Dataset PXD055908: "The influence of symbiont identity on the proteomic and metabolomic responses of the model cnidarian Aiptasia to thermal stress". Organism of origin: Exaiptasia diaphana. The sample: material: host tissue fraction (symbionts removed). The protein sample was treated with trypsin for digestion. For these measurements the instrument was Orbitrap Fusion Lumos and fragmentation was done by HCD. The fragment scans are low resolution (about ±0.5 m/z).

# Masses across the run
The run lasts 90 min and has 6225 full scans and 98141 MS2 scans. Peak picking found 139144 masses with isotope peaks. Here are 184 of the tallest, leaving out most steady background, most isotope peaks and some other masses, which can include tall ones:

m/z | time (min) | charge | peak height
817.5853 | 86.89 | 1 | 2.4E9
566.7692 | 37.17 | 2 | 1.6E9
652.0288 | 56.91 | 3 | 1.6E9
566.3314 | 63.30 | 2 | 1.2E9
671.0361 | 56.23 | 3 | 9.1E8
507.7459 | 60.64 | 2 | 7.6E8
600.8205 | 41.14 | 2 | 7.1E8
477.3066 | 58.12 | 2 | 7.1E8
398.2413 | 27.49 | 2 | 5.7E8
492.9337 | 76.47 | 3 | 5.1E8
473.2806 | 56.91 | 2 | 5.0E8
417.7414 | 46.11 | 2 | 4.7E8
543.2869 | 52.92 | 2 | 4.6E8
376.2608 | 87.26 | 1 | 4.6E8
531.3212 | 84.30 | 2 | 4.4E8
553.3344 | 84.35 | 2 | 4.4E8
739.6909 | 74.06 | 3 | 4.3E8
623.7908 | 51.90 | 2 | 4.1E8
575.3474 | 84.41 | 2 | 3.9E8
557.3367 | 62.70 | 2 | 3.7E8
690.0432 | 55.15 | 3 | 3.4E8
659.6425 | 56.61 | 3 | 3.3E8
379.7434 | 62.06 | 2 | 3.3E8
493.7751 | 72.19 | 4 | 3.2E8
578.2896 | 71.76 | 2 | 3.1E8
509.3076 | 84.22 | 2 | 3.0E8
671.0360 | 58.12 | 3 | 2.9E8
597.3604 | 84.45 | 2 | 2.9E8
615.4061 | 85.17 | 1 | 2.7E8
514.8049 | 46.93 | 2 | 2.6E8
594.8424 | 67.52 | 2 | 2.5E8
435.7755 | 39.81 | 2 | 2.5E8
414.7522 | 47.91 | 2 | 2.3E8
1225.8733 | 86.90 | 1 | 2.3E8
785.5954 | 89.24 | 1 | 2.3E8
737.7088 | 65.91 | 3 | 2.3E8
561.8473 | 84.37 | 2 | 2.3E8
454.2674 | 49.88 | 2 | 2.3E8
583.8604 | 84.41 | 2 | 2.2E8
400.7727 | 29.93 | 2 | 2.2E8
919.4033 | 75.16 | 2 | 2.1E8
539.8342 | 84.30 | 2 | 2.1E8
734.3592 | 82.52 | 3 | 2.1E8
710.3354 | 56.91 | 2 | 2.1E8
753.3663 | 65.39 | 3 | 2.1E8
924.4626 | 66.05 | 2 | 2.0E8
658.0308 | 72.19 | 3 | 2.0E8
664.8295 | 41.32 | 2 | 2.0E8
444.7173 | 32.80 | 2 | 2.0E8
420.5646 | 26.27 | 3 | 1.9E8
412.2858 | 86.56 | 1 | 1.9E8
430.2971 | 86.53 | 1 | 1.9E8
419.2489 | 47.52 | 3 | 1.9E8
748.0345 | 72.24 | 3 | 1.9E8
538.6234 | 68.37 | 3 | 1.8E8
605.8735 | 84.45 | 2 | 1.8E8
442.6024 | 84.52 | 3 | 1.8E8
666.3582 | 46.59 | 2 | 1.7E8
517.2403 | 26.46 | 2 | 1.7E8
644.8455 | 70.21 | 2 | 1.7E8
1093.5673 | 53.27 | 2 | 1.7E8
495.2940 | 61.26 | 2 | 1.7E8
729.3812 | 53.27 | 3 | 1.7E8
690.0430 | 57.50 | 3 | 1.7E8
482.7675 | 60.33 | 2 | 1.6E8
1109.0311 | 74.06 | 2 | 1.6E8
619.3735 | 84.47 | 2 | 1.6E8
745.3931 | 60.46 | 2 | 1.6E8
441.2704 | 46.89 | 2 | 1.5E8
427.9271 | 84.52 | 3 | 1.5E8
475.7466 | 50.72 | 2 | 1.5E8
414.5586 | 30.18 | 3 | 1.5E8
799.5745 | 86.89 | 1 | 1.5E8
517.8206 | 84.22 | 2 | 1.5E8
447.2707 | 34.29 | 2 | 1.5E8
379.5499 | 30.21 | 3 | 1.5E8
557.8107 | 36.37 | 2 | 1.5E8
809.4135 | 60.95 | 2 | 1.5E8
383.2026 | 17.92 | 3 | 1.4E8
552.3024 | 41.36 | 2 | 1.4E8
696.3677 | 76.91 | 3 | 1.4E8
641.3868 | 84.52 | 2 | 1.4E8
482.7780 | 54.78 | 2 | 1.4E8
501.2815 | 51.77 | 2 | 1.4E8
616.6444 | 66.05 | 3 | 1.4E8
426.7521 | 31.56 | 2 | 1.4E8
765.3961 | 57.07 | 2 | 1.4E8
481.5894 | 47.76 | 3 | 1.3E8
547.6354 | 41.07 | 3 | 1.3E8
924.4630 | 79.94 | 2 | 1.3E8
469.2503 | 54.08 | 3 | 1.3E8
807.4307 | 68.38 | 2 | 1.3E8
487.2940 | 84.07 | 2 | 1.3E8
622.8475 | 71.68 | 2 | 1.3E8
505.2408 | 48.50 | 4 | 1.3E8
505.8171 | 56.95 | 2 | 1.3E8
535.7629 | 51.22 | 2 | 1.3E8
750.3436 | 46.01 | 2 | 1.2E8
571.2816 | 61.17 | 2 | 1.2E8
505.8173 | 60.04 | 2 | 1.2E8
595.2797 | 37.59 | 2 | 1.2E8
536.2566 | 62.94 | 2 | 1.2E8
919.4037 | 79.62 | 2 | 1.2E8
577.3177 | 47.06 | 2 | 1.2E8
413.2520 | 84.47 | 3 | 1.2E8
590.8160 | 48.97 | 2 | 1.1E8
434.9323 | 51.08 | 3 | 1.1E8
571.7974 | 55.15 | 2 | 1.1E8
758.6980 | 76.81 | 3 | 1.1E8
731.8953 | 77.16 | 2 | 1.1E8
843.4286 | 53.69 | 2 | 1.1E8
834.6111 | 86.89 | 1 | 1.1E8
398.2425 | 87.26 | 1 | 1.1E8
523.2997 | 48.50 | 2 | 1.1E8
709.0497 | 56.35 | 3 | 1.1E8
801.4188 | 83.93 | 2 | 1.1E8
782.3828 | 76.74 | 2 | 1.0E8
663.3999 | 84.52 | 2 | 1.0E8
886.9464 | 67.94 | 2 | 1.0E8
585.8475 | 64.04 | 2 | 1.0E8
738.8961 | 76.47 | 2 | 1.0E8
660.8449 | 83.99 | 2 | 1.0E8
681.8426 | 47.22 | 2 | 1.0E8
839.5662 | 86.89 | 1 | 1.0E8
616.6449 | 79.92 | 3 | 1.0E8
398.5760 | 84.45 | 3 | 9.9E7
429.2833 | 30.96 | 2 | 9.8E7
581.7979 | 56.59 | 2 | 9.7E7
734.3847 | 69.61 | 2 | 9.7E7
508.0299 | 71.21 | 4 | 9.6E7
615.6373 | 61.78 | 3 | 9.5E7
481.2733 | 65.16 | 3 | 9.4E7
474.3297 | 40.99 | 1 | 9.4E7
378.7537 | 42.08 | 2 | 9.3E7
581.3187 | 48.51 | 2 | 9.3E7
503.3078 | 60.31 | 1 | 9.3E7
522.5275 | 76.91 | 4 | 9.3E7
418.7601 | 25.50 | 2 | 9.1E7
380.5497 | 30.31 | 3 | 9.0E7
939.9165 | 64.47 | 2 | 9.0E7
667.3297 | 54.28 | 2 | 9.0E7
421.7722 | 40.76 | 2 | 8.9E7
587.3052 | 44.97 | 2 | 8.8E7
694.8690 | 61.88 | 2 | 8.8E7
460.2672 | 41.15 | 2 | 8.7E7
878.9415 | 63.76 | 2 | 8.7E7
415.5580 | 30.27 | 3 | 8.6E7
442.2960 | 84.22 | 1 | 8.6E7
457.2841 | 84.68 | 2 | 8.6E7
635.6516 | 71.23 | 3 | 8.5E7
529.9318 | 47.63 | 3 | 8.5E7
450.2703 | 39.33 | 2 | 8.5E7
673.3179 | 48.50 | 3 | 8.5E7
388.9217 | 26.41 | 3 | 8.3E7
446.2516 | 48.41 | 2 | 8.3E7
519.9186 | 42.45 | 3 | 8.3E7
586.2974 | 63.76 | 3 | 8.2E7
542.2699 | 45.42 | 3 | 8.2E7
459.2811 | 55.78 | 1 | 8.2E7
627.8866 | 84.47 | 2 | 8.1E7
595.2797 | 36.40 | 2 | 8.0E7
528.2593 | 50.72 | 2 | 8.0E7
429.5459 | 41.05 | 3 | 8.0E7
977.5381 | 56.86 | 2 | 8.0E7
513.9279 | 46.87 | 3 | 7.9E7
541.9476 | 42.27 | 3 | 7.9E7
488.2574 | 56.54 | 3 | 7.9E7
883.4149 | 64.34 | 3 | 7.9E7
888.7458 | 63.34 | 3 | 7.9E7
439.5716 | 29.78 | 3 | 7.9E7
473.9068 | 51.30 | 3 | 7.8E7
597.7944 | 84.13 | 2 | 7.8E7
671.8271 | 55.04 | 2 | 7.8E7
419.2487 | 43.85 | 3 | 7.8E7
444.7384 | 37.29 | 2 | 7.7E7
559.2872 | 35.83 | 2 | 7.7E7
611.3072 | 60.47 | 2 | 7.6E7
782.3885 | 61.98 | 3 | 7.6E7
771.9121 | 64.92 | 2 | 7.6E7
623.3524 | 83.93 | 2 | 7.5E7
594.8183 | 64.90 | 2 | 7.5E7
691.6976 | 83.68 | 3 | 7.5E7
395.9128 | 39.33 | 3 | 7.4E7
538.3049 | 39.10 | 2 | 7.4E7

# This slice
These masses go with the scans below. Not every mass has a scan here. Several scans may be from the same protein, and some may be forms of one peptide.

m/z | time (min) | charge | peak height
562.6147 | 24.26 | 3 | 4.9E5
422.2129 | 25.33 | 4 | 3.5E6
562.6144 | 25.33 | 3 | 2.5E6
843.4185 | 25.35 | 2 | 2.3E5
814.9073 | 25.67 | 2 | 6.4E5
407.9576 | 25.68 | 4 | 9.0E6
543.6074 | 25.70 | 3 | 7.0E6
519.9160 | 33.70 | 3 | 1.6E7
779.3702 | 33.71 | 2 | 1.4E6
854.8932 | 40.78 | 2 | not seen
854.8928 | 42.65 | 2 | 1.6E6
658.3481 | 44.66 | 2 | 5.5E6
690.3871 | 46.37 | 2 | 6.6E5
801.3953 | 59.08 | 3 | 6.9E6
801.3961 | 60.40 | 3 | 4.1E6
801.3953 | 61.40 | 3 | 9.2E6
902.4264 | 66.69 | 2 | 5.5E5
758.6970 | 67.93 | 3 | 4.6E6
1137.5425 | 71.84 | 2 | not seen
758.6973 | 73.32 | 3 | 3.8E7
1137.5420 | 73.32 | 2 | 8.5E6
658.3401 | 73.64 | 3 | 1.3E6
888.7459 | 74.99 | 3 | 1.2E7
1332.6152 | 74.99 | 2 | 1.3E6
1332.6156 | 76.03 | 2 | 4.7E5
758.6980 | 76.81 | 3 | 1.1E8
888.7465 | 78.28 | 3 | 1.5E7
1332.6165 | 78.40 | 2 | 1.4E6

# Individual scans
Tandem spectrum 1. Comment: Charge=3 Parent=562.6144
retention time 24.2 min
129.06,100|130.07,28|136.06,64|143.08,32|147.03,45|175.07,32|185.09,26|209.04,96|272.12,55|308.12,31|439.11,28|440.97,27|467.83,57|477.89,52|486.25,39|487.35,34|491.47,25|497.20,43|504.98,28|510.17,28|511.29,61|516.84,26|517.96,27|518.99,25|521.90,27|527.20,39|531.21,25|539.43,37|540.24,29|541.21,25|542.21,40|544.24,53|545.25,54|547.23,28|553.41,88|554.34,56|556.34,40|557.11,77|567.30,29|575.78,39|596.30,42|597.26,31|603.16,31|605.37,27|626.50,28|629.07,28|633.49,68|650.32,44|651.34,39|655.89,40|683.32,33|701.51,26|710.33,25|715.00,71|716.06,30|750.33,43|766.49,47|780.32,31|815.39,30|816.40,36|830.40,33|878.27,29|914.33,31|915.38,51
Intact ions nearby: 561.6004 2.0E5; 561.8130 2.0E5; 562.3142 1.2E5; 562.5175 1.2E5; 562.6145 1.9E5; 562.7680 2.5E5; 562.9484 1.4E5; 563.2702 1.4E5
Explained peaks: y1-H2O 129.06, immonium Y 136.06, y1 147.03, y7++ 439.11, y8++ 467.83, y3 497.20, y9++ 511.29, y10++ 575.78, y4 596.30, y11++ 633.49, y12++ 715.00, y6 780.32
Interpretation: QEYDESGPAIVH(cam)RK
Posterior probability: 75%
Alternative assignments: something else, 25%

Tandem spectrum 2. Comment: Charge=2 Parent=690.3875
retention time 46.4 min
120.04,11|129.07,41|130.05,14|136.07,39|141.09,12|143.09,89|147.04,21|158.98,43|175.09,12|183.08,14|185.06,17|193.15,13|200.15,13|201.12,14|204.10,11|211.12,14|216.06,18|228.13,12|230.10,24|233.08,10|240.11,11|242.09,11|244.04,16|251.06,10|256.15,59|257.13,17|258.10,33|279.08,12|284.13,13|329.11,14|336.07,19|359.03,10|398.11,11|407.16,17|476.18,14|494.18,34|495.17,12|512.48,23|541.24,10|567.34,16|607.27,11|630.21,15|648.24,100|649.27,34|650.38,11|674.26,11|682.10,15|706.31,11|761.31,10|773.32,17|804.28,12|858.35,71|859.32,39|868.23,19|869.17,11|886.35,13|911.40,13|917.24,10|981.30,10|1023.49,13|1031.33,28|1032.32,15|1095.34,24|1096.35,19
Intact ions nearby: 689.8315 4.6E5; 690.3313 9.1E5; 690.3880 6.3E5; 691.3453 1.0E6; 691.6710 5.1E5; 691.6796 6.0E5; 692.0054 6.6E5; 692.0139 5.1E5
Explained peaks: y1-H2O 129.07, y1 147.04, a2 201.12, b2-H2O 211.12, y2-NH3 258.10, a3 or y3-NH3 329.11, b4-H2O 476.18, b4 494.18, b4 M+1 495.17, y9++ 512.48, b5 607.27, y6 674.26, b6 706.31, y7 773.32, y8 886.35, y9 1023.49
Interpretation: DLQHIVVQTAQK
Posterior probability: 90%
Alternative assignments: none found

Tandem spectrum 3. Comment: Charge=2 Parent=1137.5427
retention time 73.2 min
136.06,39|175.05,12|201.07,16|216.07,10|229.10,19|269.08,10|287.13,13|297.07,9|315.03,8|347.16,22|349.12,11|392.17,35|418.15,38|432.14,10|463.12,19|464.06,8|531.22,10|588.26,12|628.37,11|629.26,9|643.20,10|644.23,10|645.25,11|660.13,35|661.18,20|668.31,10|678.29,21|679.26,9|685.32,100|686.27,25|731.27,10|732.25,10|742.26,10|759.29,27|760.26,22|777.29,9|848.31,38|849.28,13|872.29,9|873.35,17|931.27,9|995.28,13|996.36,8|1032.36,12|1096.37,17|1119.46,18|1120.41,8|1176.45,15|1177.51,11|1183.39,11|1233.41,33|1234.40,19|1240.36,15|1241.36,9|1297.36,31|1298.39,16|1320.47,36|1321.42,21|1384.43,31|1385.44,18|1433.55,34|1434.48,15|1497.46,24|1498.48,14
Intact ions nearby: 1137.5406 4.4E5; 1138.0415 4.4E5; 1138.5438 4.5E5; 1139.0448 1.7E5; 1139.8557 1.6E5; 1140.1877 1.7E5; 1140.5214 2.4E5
Explained peaks: immonium Y 136.06, y1 175.05, a2 201.07, b2 229.10, y2 347.16, b3 392.17, y3 418.15, b4 463.12, b4 M+1 464.06, y4 531.22, y5 588.26, b6-H2O 660.13, y6-NH3 668.31, b6 678.29, b6 M+1 679.26, y6 685.32, y6 M+1 686.27, b7-H2O 759.29, b7 777.29, y7 848.31, y7 M+1 849.28, b8-NH3 873.35, y8 995.28, y8 M+1 996.36, y9 1096.37, y10 1183.39, y12 1297.36, y12 M+1 1298.39, y13 1384.43, y13 M+1 1385.44
Interpretation: DLYANTVLSGGSTM(ox)YPGIAD(cam)R
Posterior probability: 90%
Alternative assignments: none found

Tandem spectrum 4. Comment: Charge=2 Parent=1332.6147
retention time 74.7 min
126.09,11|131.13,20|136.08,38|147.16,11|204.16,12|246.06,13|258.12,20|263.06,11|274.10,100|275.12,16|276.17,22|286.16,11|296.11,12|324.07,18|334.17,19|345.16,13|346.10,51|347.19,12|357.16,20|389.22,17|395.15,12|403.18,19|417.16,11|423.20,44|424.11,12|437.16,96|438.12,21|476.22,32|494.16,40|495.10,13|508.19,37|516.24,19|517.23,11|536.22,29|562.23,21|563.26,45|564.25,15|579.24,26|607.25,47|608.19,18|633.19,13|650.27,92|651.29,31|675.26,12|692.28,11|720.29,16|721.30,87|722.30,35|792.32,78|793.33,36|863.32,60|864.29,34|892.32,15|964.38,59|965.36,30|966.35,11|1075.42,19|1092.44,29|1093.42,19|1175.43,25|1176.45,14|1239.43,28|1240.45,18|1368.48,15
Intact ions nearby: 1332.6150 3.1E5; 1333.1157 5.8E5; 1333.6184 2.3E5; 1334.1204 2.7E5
Explained peaks: immonium Y 136.08, y1 147.16, a2 246.06, y2-H2O 258.12, b2 274.10, y2 276.17, y3 389.22, b3 437.16, b3 M+1 438.12, y4 476.22, a4 508.19, b4 536.22, y5 563.26, y5 M+1 564.25, a5 579.24, b5 607.25, b5 M+1 608.19, y6-NH3 633.19, y6 650.27, y6 M+1 651.29, a6 692.28, b6 720.29, y7 721.30, y7 M+1 722.30, y8 792.32, y8 M+1 793.33, y9 863.32, y9 M+1 864.29, b7 892.32, y10 964.38, y10 M+1 965.36, y11 1092.44, y11 M+1 1093.42, y12 1239.43, y12 M+1 1240.45, y13 1368.48
Interpretation: LC(cam)YVALD(cam)FEQEM(ox)QTAAASSSLEK
Posterior probability: 50%
Alternative assignments: LC(cam)YVALDFE(cam)QEM(ox)QTAAASSSLEK, 20%; LC(cam)YVALDFEQE(cam)M(ox)QTAAASSSLEK, 20%

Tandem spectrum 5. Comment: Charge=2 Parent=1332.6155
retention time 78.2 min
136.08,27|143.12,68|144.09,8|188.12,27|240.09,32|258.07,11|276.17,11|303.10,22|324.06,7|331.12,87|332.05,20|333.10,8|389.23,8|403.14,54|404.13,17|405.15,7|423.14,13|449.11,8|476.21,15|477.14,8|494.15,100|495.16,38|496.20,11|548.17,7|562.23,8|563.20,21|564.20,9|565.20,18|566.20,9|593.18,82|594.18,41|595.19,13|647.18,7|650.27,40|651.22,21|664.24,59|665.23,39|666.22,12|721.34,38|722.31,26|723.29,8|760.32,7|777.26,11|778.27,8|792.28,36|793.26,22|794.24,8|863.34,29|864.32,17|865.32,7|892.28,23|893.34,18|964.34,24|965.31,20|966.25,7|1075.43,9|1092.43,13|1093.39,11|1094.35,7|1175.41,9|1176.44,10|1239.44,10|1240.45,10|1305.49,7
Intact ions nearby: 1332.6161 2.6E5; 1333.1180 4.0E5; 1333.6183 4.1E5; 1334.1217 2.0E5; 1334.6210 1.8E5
Explained peaks: immonium Y 136.08, a1 143.12, y2-H2O 258.07, y2 276.17, a2 303.10, b2 331.12, y3 389.23, y4 476.21, b3 494.15, b3 M+1 495.16, y5 563.20, y5 M+1 564.20, a4 565.20, b4 593.18, b4 M+1 594.18, b5-NH3 647.18, y6 650.27, y6 M+1 651.22, b5 664.24, y7 721.34, b6-NH3 760.32, b6 777.26, y8 792.28, y8 M+1 793.26, y9 863.34, b7 892.28, y10 964.34, y11-NH3 1075.43, y11 1092.43, y11 M+1 1093.39, y12 1239.44, y12 M+1 1240.45
Interpretation: (cam)-LC(cam)YVALDFEQEM(ox)QTAAASSSLEK
Posterior probability: 90%
Alternative assignments: none found

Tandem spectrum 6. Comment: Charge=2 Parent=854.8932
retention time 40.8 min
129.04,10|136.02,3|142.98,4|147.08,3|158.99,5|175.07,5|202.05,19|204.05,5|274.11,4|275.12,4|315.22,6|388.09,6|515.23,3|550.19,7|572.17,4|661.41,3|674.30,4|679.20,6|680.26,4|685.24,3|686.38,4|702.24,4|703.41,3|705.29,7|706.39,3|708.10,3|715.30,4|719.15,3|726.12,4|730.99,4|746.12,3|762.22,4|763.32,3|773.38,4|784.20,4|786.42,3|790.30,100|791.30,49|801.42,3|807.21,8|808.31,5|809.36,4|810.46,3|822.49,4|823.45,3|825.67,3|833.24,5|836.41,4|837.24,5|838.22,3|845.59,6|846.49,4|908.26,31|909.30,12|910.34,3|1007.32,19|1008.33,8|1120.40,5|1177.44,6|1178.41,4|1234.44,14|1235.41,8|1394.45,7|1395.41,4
Explained peaks: y1 175.07, b2 202.05, y3-H2O 388.09, b6-NH3 572.17, y5 679.20, y5 M+1 680.26, b7-NH3 685.24, b7 702.24, b8-NH3 784.20, y6 807.21, y6 M+1 808.31, y7 908.26, y7 M+1 909.30, y8 1007.32, y8 M+1 1008.33, y9 1120.40, y10 1177.44, y10 M+1 1178.41, y11 1234.44, y11 M+1 1235.41, y12 1394.45, y12 M+1 1395.41
Interpretation: SNIC(cam)GGLVTQE(cam)SC(cam)AR
Posterior probability: 40%
Alternative assignments: something else, 60%

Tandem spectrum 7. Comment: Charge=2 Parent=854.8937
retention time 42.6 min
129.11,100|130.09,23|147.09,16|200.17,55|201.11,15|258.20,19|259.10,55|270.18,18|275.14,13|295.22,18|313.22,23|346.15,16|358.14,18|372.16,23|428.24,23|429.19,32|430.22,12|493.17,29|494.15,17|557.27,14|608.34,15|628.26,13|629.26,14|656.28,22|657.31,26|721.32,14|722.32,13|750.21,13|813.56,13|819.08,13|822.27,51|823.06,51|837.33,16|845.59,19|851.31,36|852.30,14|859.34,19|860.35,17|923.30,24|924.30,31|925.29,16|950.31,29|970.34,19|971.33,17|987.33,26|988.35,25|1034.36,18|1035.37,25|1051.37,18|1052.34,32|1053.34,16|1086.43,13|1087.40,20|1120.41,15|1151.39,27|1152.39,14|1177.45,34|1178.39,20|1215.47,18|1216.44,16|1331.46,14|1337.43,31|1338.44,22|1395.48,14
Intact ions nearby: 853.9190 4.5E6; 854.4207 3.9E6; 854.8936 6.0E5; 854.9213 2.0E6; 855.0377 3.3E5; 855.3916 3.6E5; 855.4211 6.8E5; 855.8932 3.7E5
Explained peaks: b2 259.10, b3 372.16, y4 493.17, b6-H2O 628.26, b6-NH3 629.26, y6 750.21, y7 851.31, y7 M+1 852.30, y8 950.31, b10 1087.40, y10 1120.41, y11 1177.45, y11 M+1 1178.39, y12 1337.43, y12 M+1 1338.44
Interpretation: (cam)-SNIC(cam)GGLVTQESC(cam)AR
Posterior probability: 70%
Alternative assignments: something else, 30%

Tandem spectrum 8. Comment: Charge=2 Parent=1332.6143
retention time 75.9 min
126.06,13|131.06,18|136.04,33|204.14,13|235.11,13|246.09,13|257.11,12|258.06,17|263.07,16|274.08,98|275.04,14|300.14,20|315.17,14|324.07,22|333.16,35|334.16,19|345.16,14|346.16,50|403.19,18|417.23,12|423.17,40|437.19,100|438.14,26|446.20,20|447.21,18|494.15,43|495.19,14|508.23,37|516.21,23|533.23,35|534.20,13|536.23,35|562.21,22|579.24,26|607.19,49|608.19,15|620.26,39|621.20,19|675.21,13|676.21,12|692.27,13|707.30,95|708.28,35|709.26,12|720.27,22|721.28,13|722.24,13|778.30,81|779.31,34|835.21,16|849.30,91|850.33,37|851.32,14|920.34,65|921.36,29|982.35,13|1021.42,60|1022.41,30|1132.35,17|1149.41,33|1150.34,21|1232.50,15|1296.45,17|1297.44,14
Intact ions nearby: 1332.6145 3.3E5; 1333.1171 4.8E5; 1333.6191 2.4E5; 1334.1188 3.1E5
Explained peaks: immonium Y 136.04, a2 246.09, b2 274.08, y2-H2O 315.17, y2 333.16, b3 437.19, b3 M+1 438.14, y3 446.20, a4 508.23, y4-NH3 516.21, y4 533.23, y4 M+1 534.20, b4 536.23, a5 579.24, b5 607.19, b5 M+1 608.19, y5 620.26, y5 M+1 621.20, a6 692.27, y6 707.30, y6 M+1 708.28, b6 720.27, b6 M+1 721.28, y7 778.30, y7 M+1 779.31, b7 835.21, y8 849.30, y8 M+1 850.33, y9 920.34, y9 M+1 921.36, b8 982.35, y10 1021.42, y10 M+1 1022.41, y11 1149.41, y11 M+1 1150.34, y12 1296.45, y12 M+1 1297.44
Interpretation: LC(cam)YVALDFEQEM(ox)QTAAASSSLE(cam)K
Posterior probability: 65%
Alternative assignments: LC(cam)YVALDFEQEM(ox)QTAAASSSLEK(cam), 5%; something else, 30%

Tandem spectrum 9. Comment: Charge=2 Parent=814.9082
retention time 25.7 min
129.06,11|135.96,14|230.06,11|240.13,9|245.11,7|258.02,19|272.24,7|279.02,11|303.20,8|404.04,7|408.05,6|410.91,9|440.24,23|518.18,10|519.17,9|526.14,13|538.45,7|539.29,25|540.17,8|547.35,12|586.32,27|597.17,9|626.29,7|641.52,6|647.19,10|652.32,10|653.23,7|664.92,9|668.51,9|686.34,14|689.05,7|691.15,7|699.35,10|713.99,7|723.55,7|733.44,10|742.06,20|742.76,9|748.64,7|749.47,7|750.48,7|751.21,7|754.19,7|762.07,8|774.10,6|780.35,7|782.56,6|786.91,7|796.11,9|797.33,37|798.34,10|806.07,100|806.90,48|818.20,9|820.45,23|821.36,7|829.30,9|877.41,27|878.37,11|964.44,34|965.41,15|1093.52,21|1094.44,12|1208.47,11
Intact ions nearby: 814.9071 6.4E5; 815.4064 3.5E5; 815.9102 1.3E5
Explained peaks: y1-H2O 129.06, immonium Y 135.96, a2 230.06, b2-H2O 240.13, b2 258.02, y2 303.20, b3-NH3 404.04, y7++ 410.91, y3 440.24, b4-H2O 518.18, y4 539.29, y4 M+1 540.17, y10++ 547.35, b5-H2O 647.19, y5 652.32, y12++ 686.34, y6 723.55, p-H2O++ 806.07, y7 820.45, y7 M+1 821.36, y8 877.41, y8 M+1 878.37, y9 964.44, y9 M+1 965.41, y10 1093.52, y10 M+1 1094.44, y11 1208.47
Interpretation: QEYDESGPAIVHRK
Posterior probability: 99%
Alternative assignments: none found

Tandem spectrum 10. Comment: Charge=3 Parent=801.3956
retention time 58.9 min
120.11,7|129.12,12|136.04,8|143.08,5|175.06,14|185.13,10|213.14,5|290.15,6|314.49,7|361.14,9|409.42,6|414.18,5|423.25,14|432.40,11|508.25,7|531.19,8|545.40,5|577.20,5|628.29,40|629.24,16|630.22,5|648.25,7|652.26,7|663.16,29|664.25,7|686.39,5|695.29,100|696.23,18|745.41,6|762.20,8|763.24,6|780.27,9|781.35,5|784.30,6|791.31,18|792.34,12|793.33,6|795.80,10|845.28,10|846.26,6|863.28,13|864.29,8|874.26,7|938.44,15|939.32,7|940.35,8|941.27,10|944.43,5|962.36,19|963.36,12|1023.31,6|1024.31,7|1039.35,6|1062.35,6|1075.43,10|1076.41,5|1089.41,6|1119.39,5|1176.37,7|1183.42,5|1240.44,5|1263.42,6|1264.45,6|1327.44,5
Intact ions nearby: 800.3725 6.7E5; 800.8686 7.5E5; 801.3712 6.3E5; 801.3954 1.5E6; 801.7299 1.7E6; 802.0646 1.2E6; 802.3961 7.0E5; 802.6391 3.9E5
Explained peaks: immonium Y 136.04, y1 175.06, y2 290.15, y3 361.14, b3 414.18, b7-H2O++ 423.25, b7++ 432.40, y5 531.19, b4 577.20, y6 628.29, y6 M+1 629.24, b5 648.25, b6 762.20, y7 791.31, b7-H2O 845.28, b7 863.28, b7 M+1 864.29, y8 938.44, y8 M+1 939.32, b8-H2O 944.43, b8 962.36, b8 M+1 963.36, y9 1039.35, b9 1075.43, b9 M+1 1076.41, y11 1183.42, y12 1240.44, y13 1327.44
Interpretation: KD(cam)LYANTVLSGGSTM(ox)YPGIADR
Posterior probability: 60%
Alternative assignments: (cam)-KDLYANTVLSGGSTM(ox)YPGIADR, 10%; something else, 30%

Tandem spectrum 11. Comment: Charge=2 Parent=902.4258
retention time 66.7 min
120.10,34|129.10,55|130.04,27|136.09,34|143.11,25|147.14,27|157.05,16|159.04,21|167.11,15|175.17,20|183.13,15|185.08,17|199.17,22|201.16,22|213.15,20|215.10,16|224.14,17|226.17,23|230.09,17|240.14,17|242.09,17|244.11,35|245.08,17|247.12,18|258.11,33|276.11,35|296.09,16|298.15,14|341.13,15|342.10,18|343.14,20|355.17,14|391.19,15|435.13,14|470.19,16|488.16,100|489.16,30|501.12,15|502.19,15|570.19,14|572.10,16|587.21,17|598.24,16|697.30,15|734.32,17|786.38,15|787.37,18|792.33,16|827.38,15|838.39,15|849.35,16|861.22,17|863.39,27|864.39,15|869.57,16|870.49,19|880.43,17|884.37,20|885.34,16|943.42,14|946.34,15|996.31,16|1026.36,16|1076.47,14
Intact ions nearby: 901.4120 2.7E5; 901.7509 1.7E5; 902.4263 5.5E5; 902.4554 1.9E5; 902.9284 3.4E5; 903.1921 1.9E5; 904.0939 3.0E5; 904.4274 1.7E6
Explained peaks: immonium F 120.10, a2 129.10, immonium Y 136.09, y1 147.14, b2 157.05, b3-H2O 226.17, b3 244.11, y2-H2O 258.11, y2 276.11, y3 391.19, y4-H2O 470.19, y4 488.16, y4 M+1 489.16, b6 501.12, y5 or a7 587.21, b7-NH3 598.24, y6 734.32, y7 863.39, y7 M+1 864.39, y8 1026.36
Interpretation: VGSLSGNYYEFVPDEK
Posterior probability: 99%
Alternative assignments: none found

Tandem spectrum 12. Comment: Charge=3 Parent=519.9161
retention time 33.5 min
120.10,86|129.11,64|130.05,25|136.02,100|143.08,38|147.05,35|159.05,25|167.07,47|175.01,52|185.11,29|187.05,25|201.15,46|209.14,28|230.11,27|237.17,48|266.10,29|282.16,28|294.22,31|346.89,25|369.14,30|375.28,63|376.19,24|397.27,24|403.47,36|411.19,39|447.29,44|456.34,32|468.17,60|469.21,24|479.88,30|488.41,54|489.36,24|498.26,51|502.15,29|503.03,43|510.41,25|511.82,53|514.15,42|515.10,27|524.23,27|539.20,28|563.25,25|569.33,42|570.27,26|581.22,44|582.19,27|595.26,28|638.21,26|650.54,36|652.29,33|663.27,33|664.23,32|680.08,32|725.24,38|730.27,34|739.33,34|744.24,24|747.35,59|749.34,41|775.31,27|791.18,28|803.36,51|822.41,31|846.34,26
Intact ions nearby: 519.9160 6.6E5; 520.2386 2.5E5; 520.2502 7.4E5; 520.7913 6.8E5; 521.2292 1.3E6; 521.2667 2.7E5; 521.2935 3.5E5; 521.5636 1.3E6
Compared with scan 9, the neutral mass is about 71.08 Da lighter. Shifted by that mass: that scan's y3 to 369.14 (y2 here), y4 to 468.17 (y3 here), y5 to 581.22 (y4 here), y6 to 652.29 (y5 here), y7 to 749.34 (y6 here).
Explained peaks: immonium Y 136.02, y1 175.01, y2++ 185.11, a2 230.11, y2 369.14, y6++ 375.28, y8++ 447.29, y3 468.17, y3 M+1 469.21, y9++ 511.82, p-H2O+++ 514.15, y4-H2O 563.25, y10++ 569.33, y4 581.22, b11++ 595.26, y5 652.29, y6 749.34, b7-H2O 791.18
Interpretation: QEYDESGPAIVH(cam)R
Posterior probability: 75%
Alternative assignments: something else, 25%

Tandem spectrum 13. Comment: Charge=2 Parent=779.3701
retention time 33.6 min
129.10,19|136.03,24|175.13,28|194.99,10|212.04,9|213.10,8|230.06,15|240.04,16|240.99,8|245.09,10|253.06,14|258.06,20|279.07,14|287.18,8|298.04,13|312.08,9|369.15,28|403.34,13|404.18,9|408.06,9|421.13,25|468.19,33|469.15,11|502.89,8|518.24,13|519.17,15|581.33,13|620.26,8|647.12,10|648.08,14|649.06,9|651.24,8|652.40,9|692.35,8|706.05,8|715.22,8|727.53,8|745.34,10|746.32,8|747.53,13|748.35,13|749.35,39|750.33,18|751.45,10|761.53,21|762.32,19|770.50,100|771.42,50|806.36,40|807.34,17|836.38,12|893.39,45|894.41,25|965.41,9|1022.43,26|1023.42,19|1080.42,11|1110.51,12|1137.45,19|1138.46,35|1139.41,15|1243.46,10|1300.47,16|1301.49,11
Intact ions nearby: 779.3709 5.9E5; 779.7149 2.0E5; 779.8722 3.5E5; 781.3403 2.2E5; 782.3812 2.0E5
Compared with scan 9, the neutral mass is about 71.08 Da lighter. Shared peaks include that scan's b2. Moved by the same mass: that scan's y3 to 369.15 (y2 here), y4 to 468.19 (y3 here), y5 to 581.33 (y4 here), y6 to 652.40 (y5 here), y7 to 749.35 (y6 here).
Explained peaks: immonium Y 136.03, y1 175.13, a2 230.06, b2-H2O 240.04, b2 258.06, y2 369.15, b3 421.13, y3 468.19, y3 M+1 469.15, b4-NH3 519.17, y4 581.33, b5-H2O 647.12, b5-NH3 648.08, y11++ 651.24, y5 652.40, b12++ 692.35, y12-H2O++ 706.05, y12++ 715.22, y6 749.35, y6 M+1 750.33, p-H2O++ 770.50, y7 806.36, y7 M+1 807.34, y8 893.39, y8 M+1 894.41, y9 1022.43, y9 M+1 1023.42, y10 1137.45, y11 1300.47, y11 M+1 1301.49
Interpretation: QEYDESGPAIVH(cam)R
Posterior probability: 75%
Alternative assignments: something else, 25%

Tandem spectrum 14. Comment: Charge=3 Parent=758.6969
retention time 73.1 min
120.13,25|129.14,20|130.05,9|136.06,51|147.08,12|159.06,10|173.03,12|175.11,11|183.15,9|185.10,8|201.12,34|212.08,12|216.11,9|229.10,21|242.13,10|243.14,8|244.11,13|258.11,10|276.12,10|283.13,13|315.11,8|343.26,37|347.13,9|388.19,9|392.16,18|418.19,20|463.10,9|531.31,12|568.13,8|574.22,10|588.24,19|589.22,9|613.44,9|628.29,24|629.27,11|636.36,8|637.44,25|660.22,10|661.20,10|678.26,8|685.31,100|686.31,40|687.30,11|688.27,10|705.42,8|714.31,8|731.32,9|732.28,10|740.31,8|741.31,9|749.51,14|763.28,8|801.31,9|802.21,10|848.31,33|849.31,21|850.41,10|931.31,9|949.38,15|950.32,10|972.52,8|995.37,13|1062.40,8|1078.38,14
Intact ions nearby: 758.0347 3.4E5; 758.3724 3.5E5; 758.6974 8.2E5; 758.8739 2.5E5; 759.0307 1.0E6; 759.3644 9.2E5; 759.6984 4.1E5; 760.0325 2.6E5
Same neutral mass as scan 3, in a different charge state and at about the same time. Recurring here: that scan's y1, y2, y3, y4, y5, y6, y7 and y8.
Explained peaks: immonium Y 136.06, y1 175.11, a2 201.12, b2 229.10, y6++ 343.26, y2 347.13, b3 392.16, y3 418.19, b4 463.10, y4 531.31, y5 588.24, y5 M+1 589.22, b6-H2O 660.22, b6 678.26, y6 685.31, y6 M+1 686.31, b14++ 714.31, y14++ 749.51, y7 848.31, y8 995.37
Interpretation: DLYANTVLSGGSTM(ox)YPGIAD(cam)R
Posterior probability: 90%
Alternative assignments: none found

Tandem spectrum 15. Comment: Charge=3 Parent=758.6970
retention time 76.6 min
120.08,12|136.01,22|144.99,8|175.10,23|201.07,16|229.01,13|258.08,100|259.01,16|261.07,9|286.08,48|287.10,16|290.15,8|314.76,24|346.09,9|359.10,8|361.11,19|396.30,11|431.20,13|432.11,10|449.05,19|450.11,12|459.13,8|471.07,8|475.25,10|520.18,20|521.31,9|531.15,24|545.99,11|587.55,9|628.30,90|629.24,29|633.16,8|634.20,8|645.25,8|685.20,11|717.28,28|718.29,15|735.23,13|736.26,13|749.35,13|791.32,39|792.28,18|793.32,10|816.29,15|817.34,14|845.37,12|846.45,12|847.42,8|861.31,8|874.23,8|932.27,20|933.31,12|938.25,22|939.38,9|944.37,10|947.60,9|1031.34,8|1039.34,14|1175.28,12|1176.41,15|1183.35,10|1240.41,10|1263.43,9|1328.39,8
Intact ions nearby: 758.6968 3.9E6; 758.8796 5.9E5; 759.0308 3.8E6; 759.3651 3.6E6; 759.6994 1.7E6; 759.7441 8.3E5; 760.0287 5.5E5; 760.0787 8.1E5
Explained peaks: immonium Y 136.01, a1 144.99, y1 175.10, a2 258.08, b2 286.08, y2 290.15, y6++ 314.76, y3 361.11, y7++ 396.30, b3-H2O 431.20, b3 449.05, b4 520.18, b4 M+1 521.31, y5 531.15, y6 628.30, y6 M+1 629.24, b5 634.20, b6-H2O 717.28, b6-H2O M+1 718.29, b6 735.23, y7 791.32, y7 M+1 792.28, b7-H2O 816.29, y8 938.25, y8 M+1 939.38, y9 1039.34, y11 1183.35, y12 1240.41
Interpretation: D(cam)LYANTVLSGGSTM(ox)YPGIADR
Posterior probability: 40%
Alternative assignments: (cam)-DLYANTVLSGGSTM(ox)YPGIADR, 30%; something else, 30%

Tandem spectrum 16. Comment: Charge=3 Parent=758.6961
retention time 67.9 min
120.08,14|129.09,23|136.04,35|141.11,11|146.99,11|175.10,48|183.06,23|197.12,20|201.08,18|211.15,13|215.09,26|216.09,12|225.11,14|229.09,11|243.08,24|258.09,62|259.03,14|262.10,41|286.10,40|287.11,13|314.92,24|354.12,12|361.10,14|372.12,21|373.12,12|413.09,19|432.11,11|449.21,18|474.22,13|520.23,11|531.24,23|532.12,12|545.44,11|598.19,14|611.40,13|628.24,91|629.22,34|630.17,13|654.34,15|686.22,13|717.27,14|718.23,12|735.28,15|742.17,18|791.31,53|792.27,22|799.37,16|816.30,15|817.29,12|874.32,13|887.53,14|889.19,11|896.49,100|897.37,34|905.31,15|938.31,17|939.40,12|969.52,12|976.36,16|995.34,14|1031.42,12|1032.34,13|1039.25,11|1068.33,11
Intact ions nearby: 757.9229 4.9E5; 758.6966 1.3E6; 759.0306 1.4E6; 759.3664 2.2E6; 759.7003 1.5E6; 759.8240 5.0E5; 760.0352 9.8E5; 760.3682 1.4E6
Explained peaks: immonium Y 136.04, y1 175.10, a2 258.09, b2 286.10, y3 361.10, b3 449.21, y4 474.22, b4 520.23, y5 531.24, y6 628.24, y6 M+1 629.22, b6-H2O 717.27, b6 735.28, y7 791.31, y7 M+1 792.27, b7-H2O 816.30, y8 938.31, y8 M+1 939.40
Interpretation: D(cam)LYANTVLSGGSTM(ox)YPGIADR
Posterior probability: 35%
Alternative assignments: (cam)-DLYANTVLSGGSTM(ox)YPGIADR, 30%; something else, 35%

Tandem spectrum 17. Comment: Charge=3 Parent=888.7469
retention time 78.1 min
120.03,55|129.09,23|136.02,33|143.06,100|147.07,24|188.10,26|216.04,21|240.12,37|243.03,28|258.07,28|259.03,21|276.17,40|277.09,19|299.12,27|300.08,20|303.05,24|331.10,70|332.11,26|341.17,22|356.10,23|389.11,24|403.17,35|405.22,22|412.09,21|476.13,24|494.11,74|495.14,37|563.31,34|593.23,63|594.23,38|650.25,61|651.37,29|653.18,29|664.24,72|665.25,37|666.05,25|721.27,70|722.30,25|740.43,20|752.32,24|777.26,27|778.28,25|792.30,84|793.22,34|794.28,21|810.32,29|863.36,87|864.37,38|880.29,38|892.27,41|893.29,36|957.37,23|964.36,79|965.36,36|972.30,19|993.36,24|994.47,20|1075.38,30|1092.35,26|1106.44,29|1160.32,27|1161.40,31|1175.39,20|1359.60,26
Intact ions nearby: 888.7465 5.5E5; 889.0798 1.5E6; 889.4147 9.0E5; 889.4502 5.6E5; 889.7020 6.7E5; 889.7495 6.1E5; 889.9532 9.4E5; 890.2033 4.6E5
Same neutral mass as scan 5, in a different charge state and at about the same time. Recurring here: scan 5's y3, y5, y6, y7, y8, y9, y10 and y11.
Explained peaks: immonium F 120.03, y1-H2O 129.09, immonium Y 136.02, a1 143.06, y1 147.07, y2-H2O 258.07, y2 276.17, a2 303.05, b2 331.10, y3 389.11, y4 or b3-H2O 476.13, b3 494.11, y5 563.31, b4 593.23, y6 650.25, y6 M+1 651.37, b5 664.24, b5 M+1 665.25, y7 721.27, y7 M+1 722.30, b6 777.26, y8 792.30, y8 M+1 793.22, y9 863.36, y9 M+1 864.37, b7 or b14-H2O++ 892.27, y10 964.36, y10 M+1 965.36, b16++ 972.30, y11 1092.35
Interpretation: (cam)-LC(cam)YVALDFEQEM(ox)QTAAASSSLEK
Posterior probability: 90%
Alternative assignments: none found

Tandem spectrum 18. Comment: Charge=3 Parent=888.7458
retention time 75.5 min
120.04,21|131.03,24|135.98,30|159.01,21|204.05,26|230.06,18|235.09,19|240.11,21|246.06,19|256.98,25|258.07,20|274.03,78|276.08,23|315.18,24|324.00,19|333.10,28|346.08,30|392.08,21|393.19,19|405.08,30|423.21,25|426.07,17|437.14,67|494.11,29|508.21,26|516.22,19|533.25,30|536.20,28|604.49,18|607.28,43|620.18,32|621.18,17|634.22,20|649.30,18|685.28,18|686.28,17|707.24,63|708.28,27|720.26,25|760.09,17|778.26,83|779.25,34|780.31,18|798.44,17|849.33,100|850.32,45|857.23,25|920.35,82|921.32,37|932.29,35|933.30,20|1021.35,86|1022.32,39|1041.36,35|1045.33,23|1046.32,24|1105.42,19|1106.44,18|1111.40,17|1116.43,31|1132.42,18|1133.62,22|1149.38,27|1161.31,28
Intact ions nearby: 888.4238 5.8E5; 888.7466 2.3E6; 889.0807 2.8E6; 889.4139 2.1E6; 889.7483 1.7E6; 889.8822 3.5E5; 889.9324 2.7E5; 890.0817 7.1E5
Explained peaks: immonium F 120.04, immonium Y 135.98, a2 246.06, b2 274.03, y2 333.10, b3 437.14, a4 508.21, y4-NH3 516.22, y4 533.25, b4 536.20, b5 607.28, y5 620.18, y5 M+1 621.18, y12++ 649.30, y6 707.24, y6 M+1 708.28, b6 720.26, y7 778.26, y7 M+1 779.25, y8 849.33, y8 M+1 850.32, y9 920.35, y9 M+1 921.32, y10 1021.35, y10 M+1 1022.32, b9 1111.40, y11-NH3 1132.42, y11 1149.38
Interpretation: LC(cam)YVALDFEQEM(ox)QTAAASSSLE(cam)K
Posterior probability: 65%
Alternative assignments: LC(cam)YVALDFEQEM(ox)QTAAASSSLEK(cam), 5%; something else, 30%

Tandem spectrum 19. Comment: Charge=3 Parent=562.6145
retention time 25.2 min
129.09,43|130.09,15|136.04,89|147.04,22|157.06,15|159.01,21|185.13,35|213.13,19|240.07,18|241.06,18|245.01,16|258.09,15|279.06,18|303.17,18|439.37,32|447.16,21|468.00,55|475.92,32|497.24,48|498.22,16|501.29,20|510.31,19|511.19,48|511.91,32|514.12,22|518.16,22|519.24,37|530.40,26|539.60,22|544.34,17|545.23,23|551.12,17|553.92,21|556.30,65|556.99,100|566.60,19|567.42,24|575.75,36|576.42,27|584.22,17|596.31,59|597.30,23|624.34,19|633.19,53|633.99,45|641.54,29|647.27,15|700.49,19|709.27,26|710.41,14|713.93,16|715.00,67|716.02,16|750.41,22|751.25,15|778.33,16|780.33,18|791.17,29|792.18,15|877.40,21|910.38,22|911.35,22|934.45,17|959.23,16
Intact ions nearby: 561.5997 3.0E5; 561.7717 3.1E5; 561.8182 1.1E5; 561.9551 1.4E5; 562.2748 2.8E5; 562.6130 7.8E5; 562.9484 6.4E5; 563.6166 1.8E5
Relative to scan 9, the neutral mass is about 57.02 Da heavier. The peaks in common include that scan's b2 and y2. Shifted by that mass: scan 9's y3 to 497.24, y4 to 596.31, y5 to 709.27, y6 to 780.33, y7 to 877.40.
Explained peaks: y1-H2O 129.09, immonium Y 136.04, y1 147.04, b2-H2O 240.07, b2 258.09, y2 303.17, y7++ 439.37, y8++ 468.00, y3 497.24, y3 M+1 498.22, y9++ 511.19, b4-H2O 518.16, p-H2O+++ 556.99, y10++ 575.75, y4 596.31, y4 M+1 597.30, y11++ 633.19, b5-H2O 647.27, y5 709.27, y5 M+1 710.41, y12++ 715.00, y6 780.33, y7 877.40, y8 934.45
Interpretation: QEYDESGPAIVH(cam)RK
Posterior probability: 90%
Alternative assignments: none found

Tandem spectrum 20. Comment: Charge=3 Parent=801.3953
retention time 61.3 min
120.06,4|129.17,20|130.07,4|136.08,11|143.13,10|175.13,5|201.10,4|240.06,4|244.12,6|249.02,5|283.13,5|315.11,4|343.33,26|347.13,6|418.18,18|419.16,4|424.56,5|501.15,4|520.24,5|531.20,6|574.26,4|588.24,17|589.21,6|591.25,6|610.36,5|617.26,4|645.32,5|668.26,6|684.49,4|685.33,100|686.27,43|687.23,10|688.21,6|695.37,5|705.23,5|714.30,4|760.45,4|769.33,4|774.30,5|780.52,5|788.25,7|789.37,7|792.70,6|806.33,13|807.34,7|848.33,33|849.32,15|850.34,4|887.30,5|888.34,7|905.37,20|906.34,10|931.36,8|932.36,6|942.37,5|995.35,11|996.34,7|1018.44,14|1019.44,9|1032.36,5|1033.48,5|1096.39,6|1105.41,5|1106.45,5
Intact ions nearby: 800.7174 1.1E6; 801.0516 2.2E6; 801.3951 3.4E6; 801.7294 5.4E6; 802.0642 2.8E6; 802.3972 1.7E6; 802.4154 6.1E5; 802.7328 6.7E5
Compared with scan 3, the neutral mass is about 128.09 Da heavier. Shared peaks include scan 3's y2, y3, y4, y5, y6, y7, y8 and y9. Moved by the same mass: scan 3's b3 to 520.24 (b4 here), b4 to 591.25 (b5 here), b6 to 806.33 (b7 here), b7 to 905.37 (b8 here).
Explained peaks: immonium Y 136.08, y1 175.13, b2 244.12, y6++ 343.33, y2 347.13, y3 418.18, y3 M+1 419.16, b4 520.24, y4 531.20, b5-NH3 574.26, y5 588.24, y5 M+1 589.21, b5 591.25, b12++ 610.36, y6-NH3 668.26, y6 685.33, y6 M+1 686.27, b6 705.23, b7 806.33, b7 M+1 807.34, y7 848.33, b8-NH3 888.34, b8 905.37, y8 995.35, y8 M+1 996.34, b9 1018.44, b9 M+1 1019.44, y9 1096.39
Interpretation: KDLYANTVLSGGSTM(ox)YPGIAD(cam)R
Posterior probability: 90%
Alternative assignments: none found

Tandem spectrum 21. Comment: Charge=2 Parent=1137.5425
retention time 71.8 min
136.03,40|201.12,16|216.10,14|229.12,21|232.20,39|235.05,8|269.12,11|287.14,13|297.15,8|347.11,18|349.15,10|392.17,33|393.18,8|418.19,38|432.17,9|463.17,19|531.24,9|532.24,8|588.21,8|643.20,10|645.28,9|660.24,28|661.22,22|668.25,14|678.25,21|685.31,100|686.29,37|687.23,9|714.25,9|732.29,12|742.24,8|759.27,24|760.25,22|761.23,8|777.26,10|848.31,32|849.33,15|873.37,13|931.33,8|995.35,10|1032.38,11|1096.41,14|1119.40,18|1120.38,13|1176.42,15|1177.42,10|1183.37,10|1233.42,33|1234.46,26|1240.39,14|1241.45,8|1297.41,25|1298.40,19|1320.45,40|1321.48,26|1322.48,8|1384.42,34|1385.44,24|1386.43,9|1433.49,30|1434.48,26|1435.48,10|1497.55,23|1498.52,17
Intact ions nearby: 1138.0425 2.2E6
Explained peaks: immonium Y 136.03, a2 201.12, b2 229.12, y2 347.11, b3 392.17, b3 M+1 393.18, y3 418.19, b4 463.17, y4 531.24, y5 588.21, b6-H2O 660.24, y6-NH3 668.25, b6 678.25, y6 685.31, y6 M+1 686.29, b7-H2O 759.27, b7 777.26, y7 848.31, y7 M+1 849.33, b8-NH3 873.37, y8 995.35, y9 1096.41, y10 1183.37, y11 1240.39, y11 M+1 1241.45, y12 1297.41, y12 M+1 1298.40, y13 1384.42, y13 M+1 1385.44, y14 1497.55, y14 M+1 1498.52
Interpretation: DLYANTVLSGGSTM(ox)YPGIAD(cam)R
Posterior probability: 45%
Alternative assignments: something else, 55%

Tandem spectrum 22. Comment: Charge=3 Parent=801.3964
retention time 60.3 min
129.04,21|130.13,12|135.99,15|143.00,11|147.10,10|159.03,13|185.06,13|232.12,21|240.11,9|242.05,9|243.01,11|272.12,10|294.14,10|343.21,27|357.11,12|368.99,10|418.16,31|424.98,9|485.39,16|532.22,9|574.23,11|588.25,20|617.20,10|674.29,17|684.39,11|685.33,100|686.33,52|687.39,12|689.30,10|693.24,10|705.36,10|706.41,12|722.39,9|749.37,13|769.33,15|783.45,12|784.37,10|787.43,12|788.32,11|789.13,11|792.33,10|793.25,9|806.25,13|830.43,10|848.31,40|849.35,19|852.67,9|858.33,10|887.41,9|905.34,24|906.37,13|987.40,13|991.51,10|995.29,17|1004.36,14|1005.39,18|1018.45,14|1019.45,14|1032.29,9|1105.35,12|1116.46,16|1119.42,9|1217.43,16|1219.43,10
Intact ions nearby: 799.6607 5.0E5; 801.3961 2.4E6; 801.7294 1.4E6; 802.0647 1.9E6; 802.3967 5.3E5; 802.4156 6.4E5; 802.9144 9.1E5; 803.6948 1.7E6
The same precursor as scan 20. Shared peaks include that scan's b8, b9, y3, y5, y6, y6++, y7 and y8.
Explained peaks: immonium Y 135.99, y6++ 343.21, b3 357.11, y3 418.16, b5-NH3 574.23, y5 588.25, y6 685.33, y6 M+1 686.33, y13++ 693.24, b6 705.36, y14++ 749.37, b7 806.25, y7 848.31, b8 905.34, y8 995.29, b9 1018.45, b20-H2O++ 1019.45, b10 or b21-H2O++ 1105.35, b12 1219.43
Interpretation: KDLYANTVLSGGSTM(ox)YPGIAD(cam)R
Posterior probability: 50%
Alternative assignments: something else, 50%

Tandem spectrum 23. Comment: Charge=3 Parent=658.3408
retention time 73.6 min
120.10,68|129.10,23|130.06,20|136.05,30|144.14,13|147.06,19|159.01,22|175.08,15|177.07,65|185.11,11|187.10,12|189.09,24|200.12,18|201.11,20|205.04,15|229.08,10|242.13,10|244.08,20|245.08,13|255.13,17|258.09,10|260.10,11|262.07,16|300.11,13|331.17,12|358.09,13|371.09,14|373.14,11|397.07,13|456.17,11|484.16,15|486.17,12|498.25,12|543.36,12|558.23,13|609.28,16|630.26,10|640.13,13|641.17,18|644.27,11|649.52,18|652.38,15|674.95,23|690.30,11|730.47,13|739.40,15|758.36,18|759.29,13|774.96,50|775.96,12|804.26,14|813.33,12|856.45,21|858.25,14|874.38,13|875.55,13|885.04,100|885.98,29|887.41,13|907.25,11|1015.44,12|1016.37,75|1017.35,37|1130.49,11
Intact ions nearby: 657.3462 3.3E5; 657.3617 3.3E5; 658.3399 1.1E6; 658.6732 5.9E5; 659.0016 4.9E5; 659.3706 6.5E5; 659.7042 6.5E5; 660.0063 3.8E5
Explained peaks: immonium F 120.10, y1-H2O 129.10, immonium Y 136.05, y1 147.06, a2 177.07, b2-H2O 187.10, b2 205.04, y2-H2O 242.13, b3-H2O 244.08, y2 260.10, b3 262.07, y3 331.17, y5 558.23, y12++ 674.95, y13++ 739.40, y7 758.36, y14++ 774.96, y15++ 856.45, y16++ 885.04, y8 887.41, y9 1015.44, y10 1130.49
Interpretation: GFGYAEFADKESLVQALK
Posterior probability: 99%
Alternative assignments: none found

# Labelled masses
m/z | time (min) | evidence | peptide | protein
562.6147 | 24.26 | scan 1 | QEYDESGPAIVH(cam)RK (uncertain) | Actin (A0A913Y8A7), if the peptide is right
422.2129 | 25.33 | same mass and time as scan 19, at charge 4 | QEYDESGPAIVH(cam)RK | Actin (A0A913Y8A7)
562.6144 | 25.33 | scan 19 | QEYDESGPAIVH(cam)RK | Actin (A0A913Y8A7)
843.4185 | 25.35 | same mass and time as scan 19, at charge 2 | QEYDESGPAIVH(cam)RK | Actin (A0A913Y8A7)
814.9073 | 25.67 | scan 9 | QEYDESGPAIVHRK | Actin (A0A913Y8A7)
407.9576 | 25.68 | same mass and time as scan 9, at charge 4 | QEYDESGPAIVHRK | Actin (A0A913Y8A7)
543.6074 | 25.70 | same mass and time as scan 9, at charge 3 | QEYDESGPAIVHRK | Actin (A0A913Y8A7)
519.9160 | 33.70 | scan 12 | QEYDESGPAIVH(cam)R (uncertain) | Actin (A0A913Y8A7), if the peptide is right
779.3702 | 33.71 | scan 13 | QEYDESGPAIVH(cam)R (uncertain) | Actin (A0A913Y8A7), if the peptide is right
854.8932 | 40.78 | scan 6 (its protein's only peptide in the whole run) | SNIC(cam)GGLVTQE(cam)SC(cam)AR (only a guess) | Uncharacterized protein (A0A913XTS9), if the peptide is right (rests on one peptide)
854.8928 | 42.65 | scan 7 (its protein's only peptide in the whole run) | (cam)-SNIC(cam)GGLVTQESC(cam)AR (uncertain) | Uncharacterized protein (A0A913XTS9), if the peptide is right (rests on one peptide)
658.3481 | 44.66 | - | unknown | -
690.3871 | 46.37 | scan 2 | DLQHIVVQTAQK | P/Homo B domain-containing protein (A0A913YB84)
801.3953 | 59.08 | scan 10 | KD(cam)LYANTVLSGGSTM(ox)YPGIADR (uncertain) | Actin (A0A913Y8A7), if the peptide is right
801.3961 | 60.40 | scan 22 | KDLYANTVLSGGSTM(ox)YPGIAD(cam)R (uncertain) | Actin (A0A913Y8A7), if the peptide is right
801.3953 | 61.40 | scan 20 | KDLYANTVLSGGSTM(ox)YPGIAD(cam)R | Actin (A0A913Y8A7)
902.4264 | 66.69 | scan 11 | VGSLSGNYYEFVPDEK | P/Homo B domain-containing protein (A0A913YB84)
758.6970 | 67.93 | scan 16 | D(cam)LYANTVLSGGSTM(ox)YPGIADR (only a guess) | Actin (A0A913Y8A7), if the peptide is right
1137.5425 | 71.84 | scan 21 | DLYANTVLSGGSTM(ox)YPGIAD(cam)R (only a guess) | Actin (A0A913Y8A7), if the peptide is right
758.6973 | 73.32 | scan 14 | DLYANTVLSGGSTM(ox)YPGIAD(cam)R | Actin (A0A913Y8A7)
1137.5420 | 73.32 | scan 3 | DLYANTVLSGGSTM(ox)YPGIAD(cam)R | Actin (A0A913Y8A7)
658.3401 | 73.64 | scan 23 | GFGYAEFADKESLVQALK | RRM domain-containing protein (A0A913Y092)
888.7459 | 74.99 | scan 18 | LC(cam)YVALDFEQEM(ox)QTAAASSSLE(cam)K (uncertain) | Actin (A0A913Y8A7), if the peptide is right
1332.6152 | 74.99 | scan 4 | LC(cam)YVALD(cam)FEQEM(ox)QTAAASSSLEK (site uncertain) | Actin (A0A913Y8A7)
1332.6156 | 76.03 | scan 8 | LC(cam)YVALDFEQEM(ox)QTAAASSSLE(cam)K (uncertain) | Actin (A0A913Y8A7), if the peptide is right
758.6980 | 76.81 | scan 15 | D(cam)LYANTVLSGGSTM(ox)YPGIADR (only a guess) | Actin (A0A913Y8A7), if the peptide is right
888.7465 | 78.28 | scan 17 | (cam)-LC(cam)YVALDFEQEM(ox)QTAAASSSLEK | Actin (A0A913Y8A7)
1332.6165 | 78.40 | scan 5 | (cam)-LC(cam)YVALDFEQEM(ox)QTAAASSSLEK | Actin (A0A913Y8A7)

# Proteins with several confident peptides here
- Scans 2 and 11: 2 peptides of P/Homo B domain-containing protein (A0A913YB84). These scans cover residues 72-87 and 432-443 of its 721 residues.
- Scans 3, 4, 5, 9, 14, 17, 19 and 20: 4 peptides of Actin (A0A913Y8A7). These scans cover residues 217-239, 292-313 and 361-374 of its 376 residues. Scans 1, 8, 10, 12, 13, 15, 16, 18, 21 and 22 may belong here too.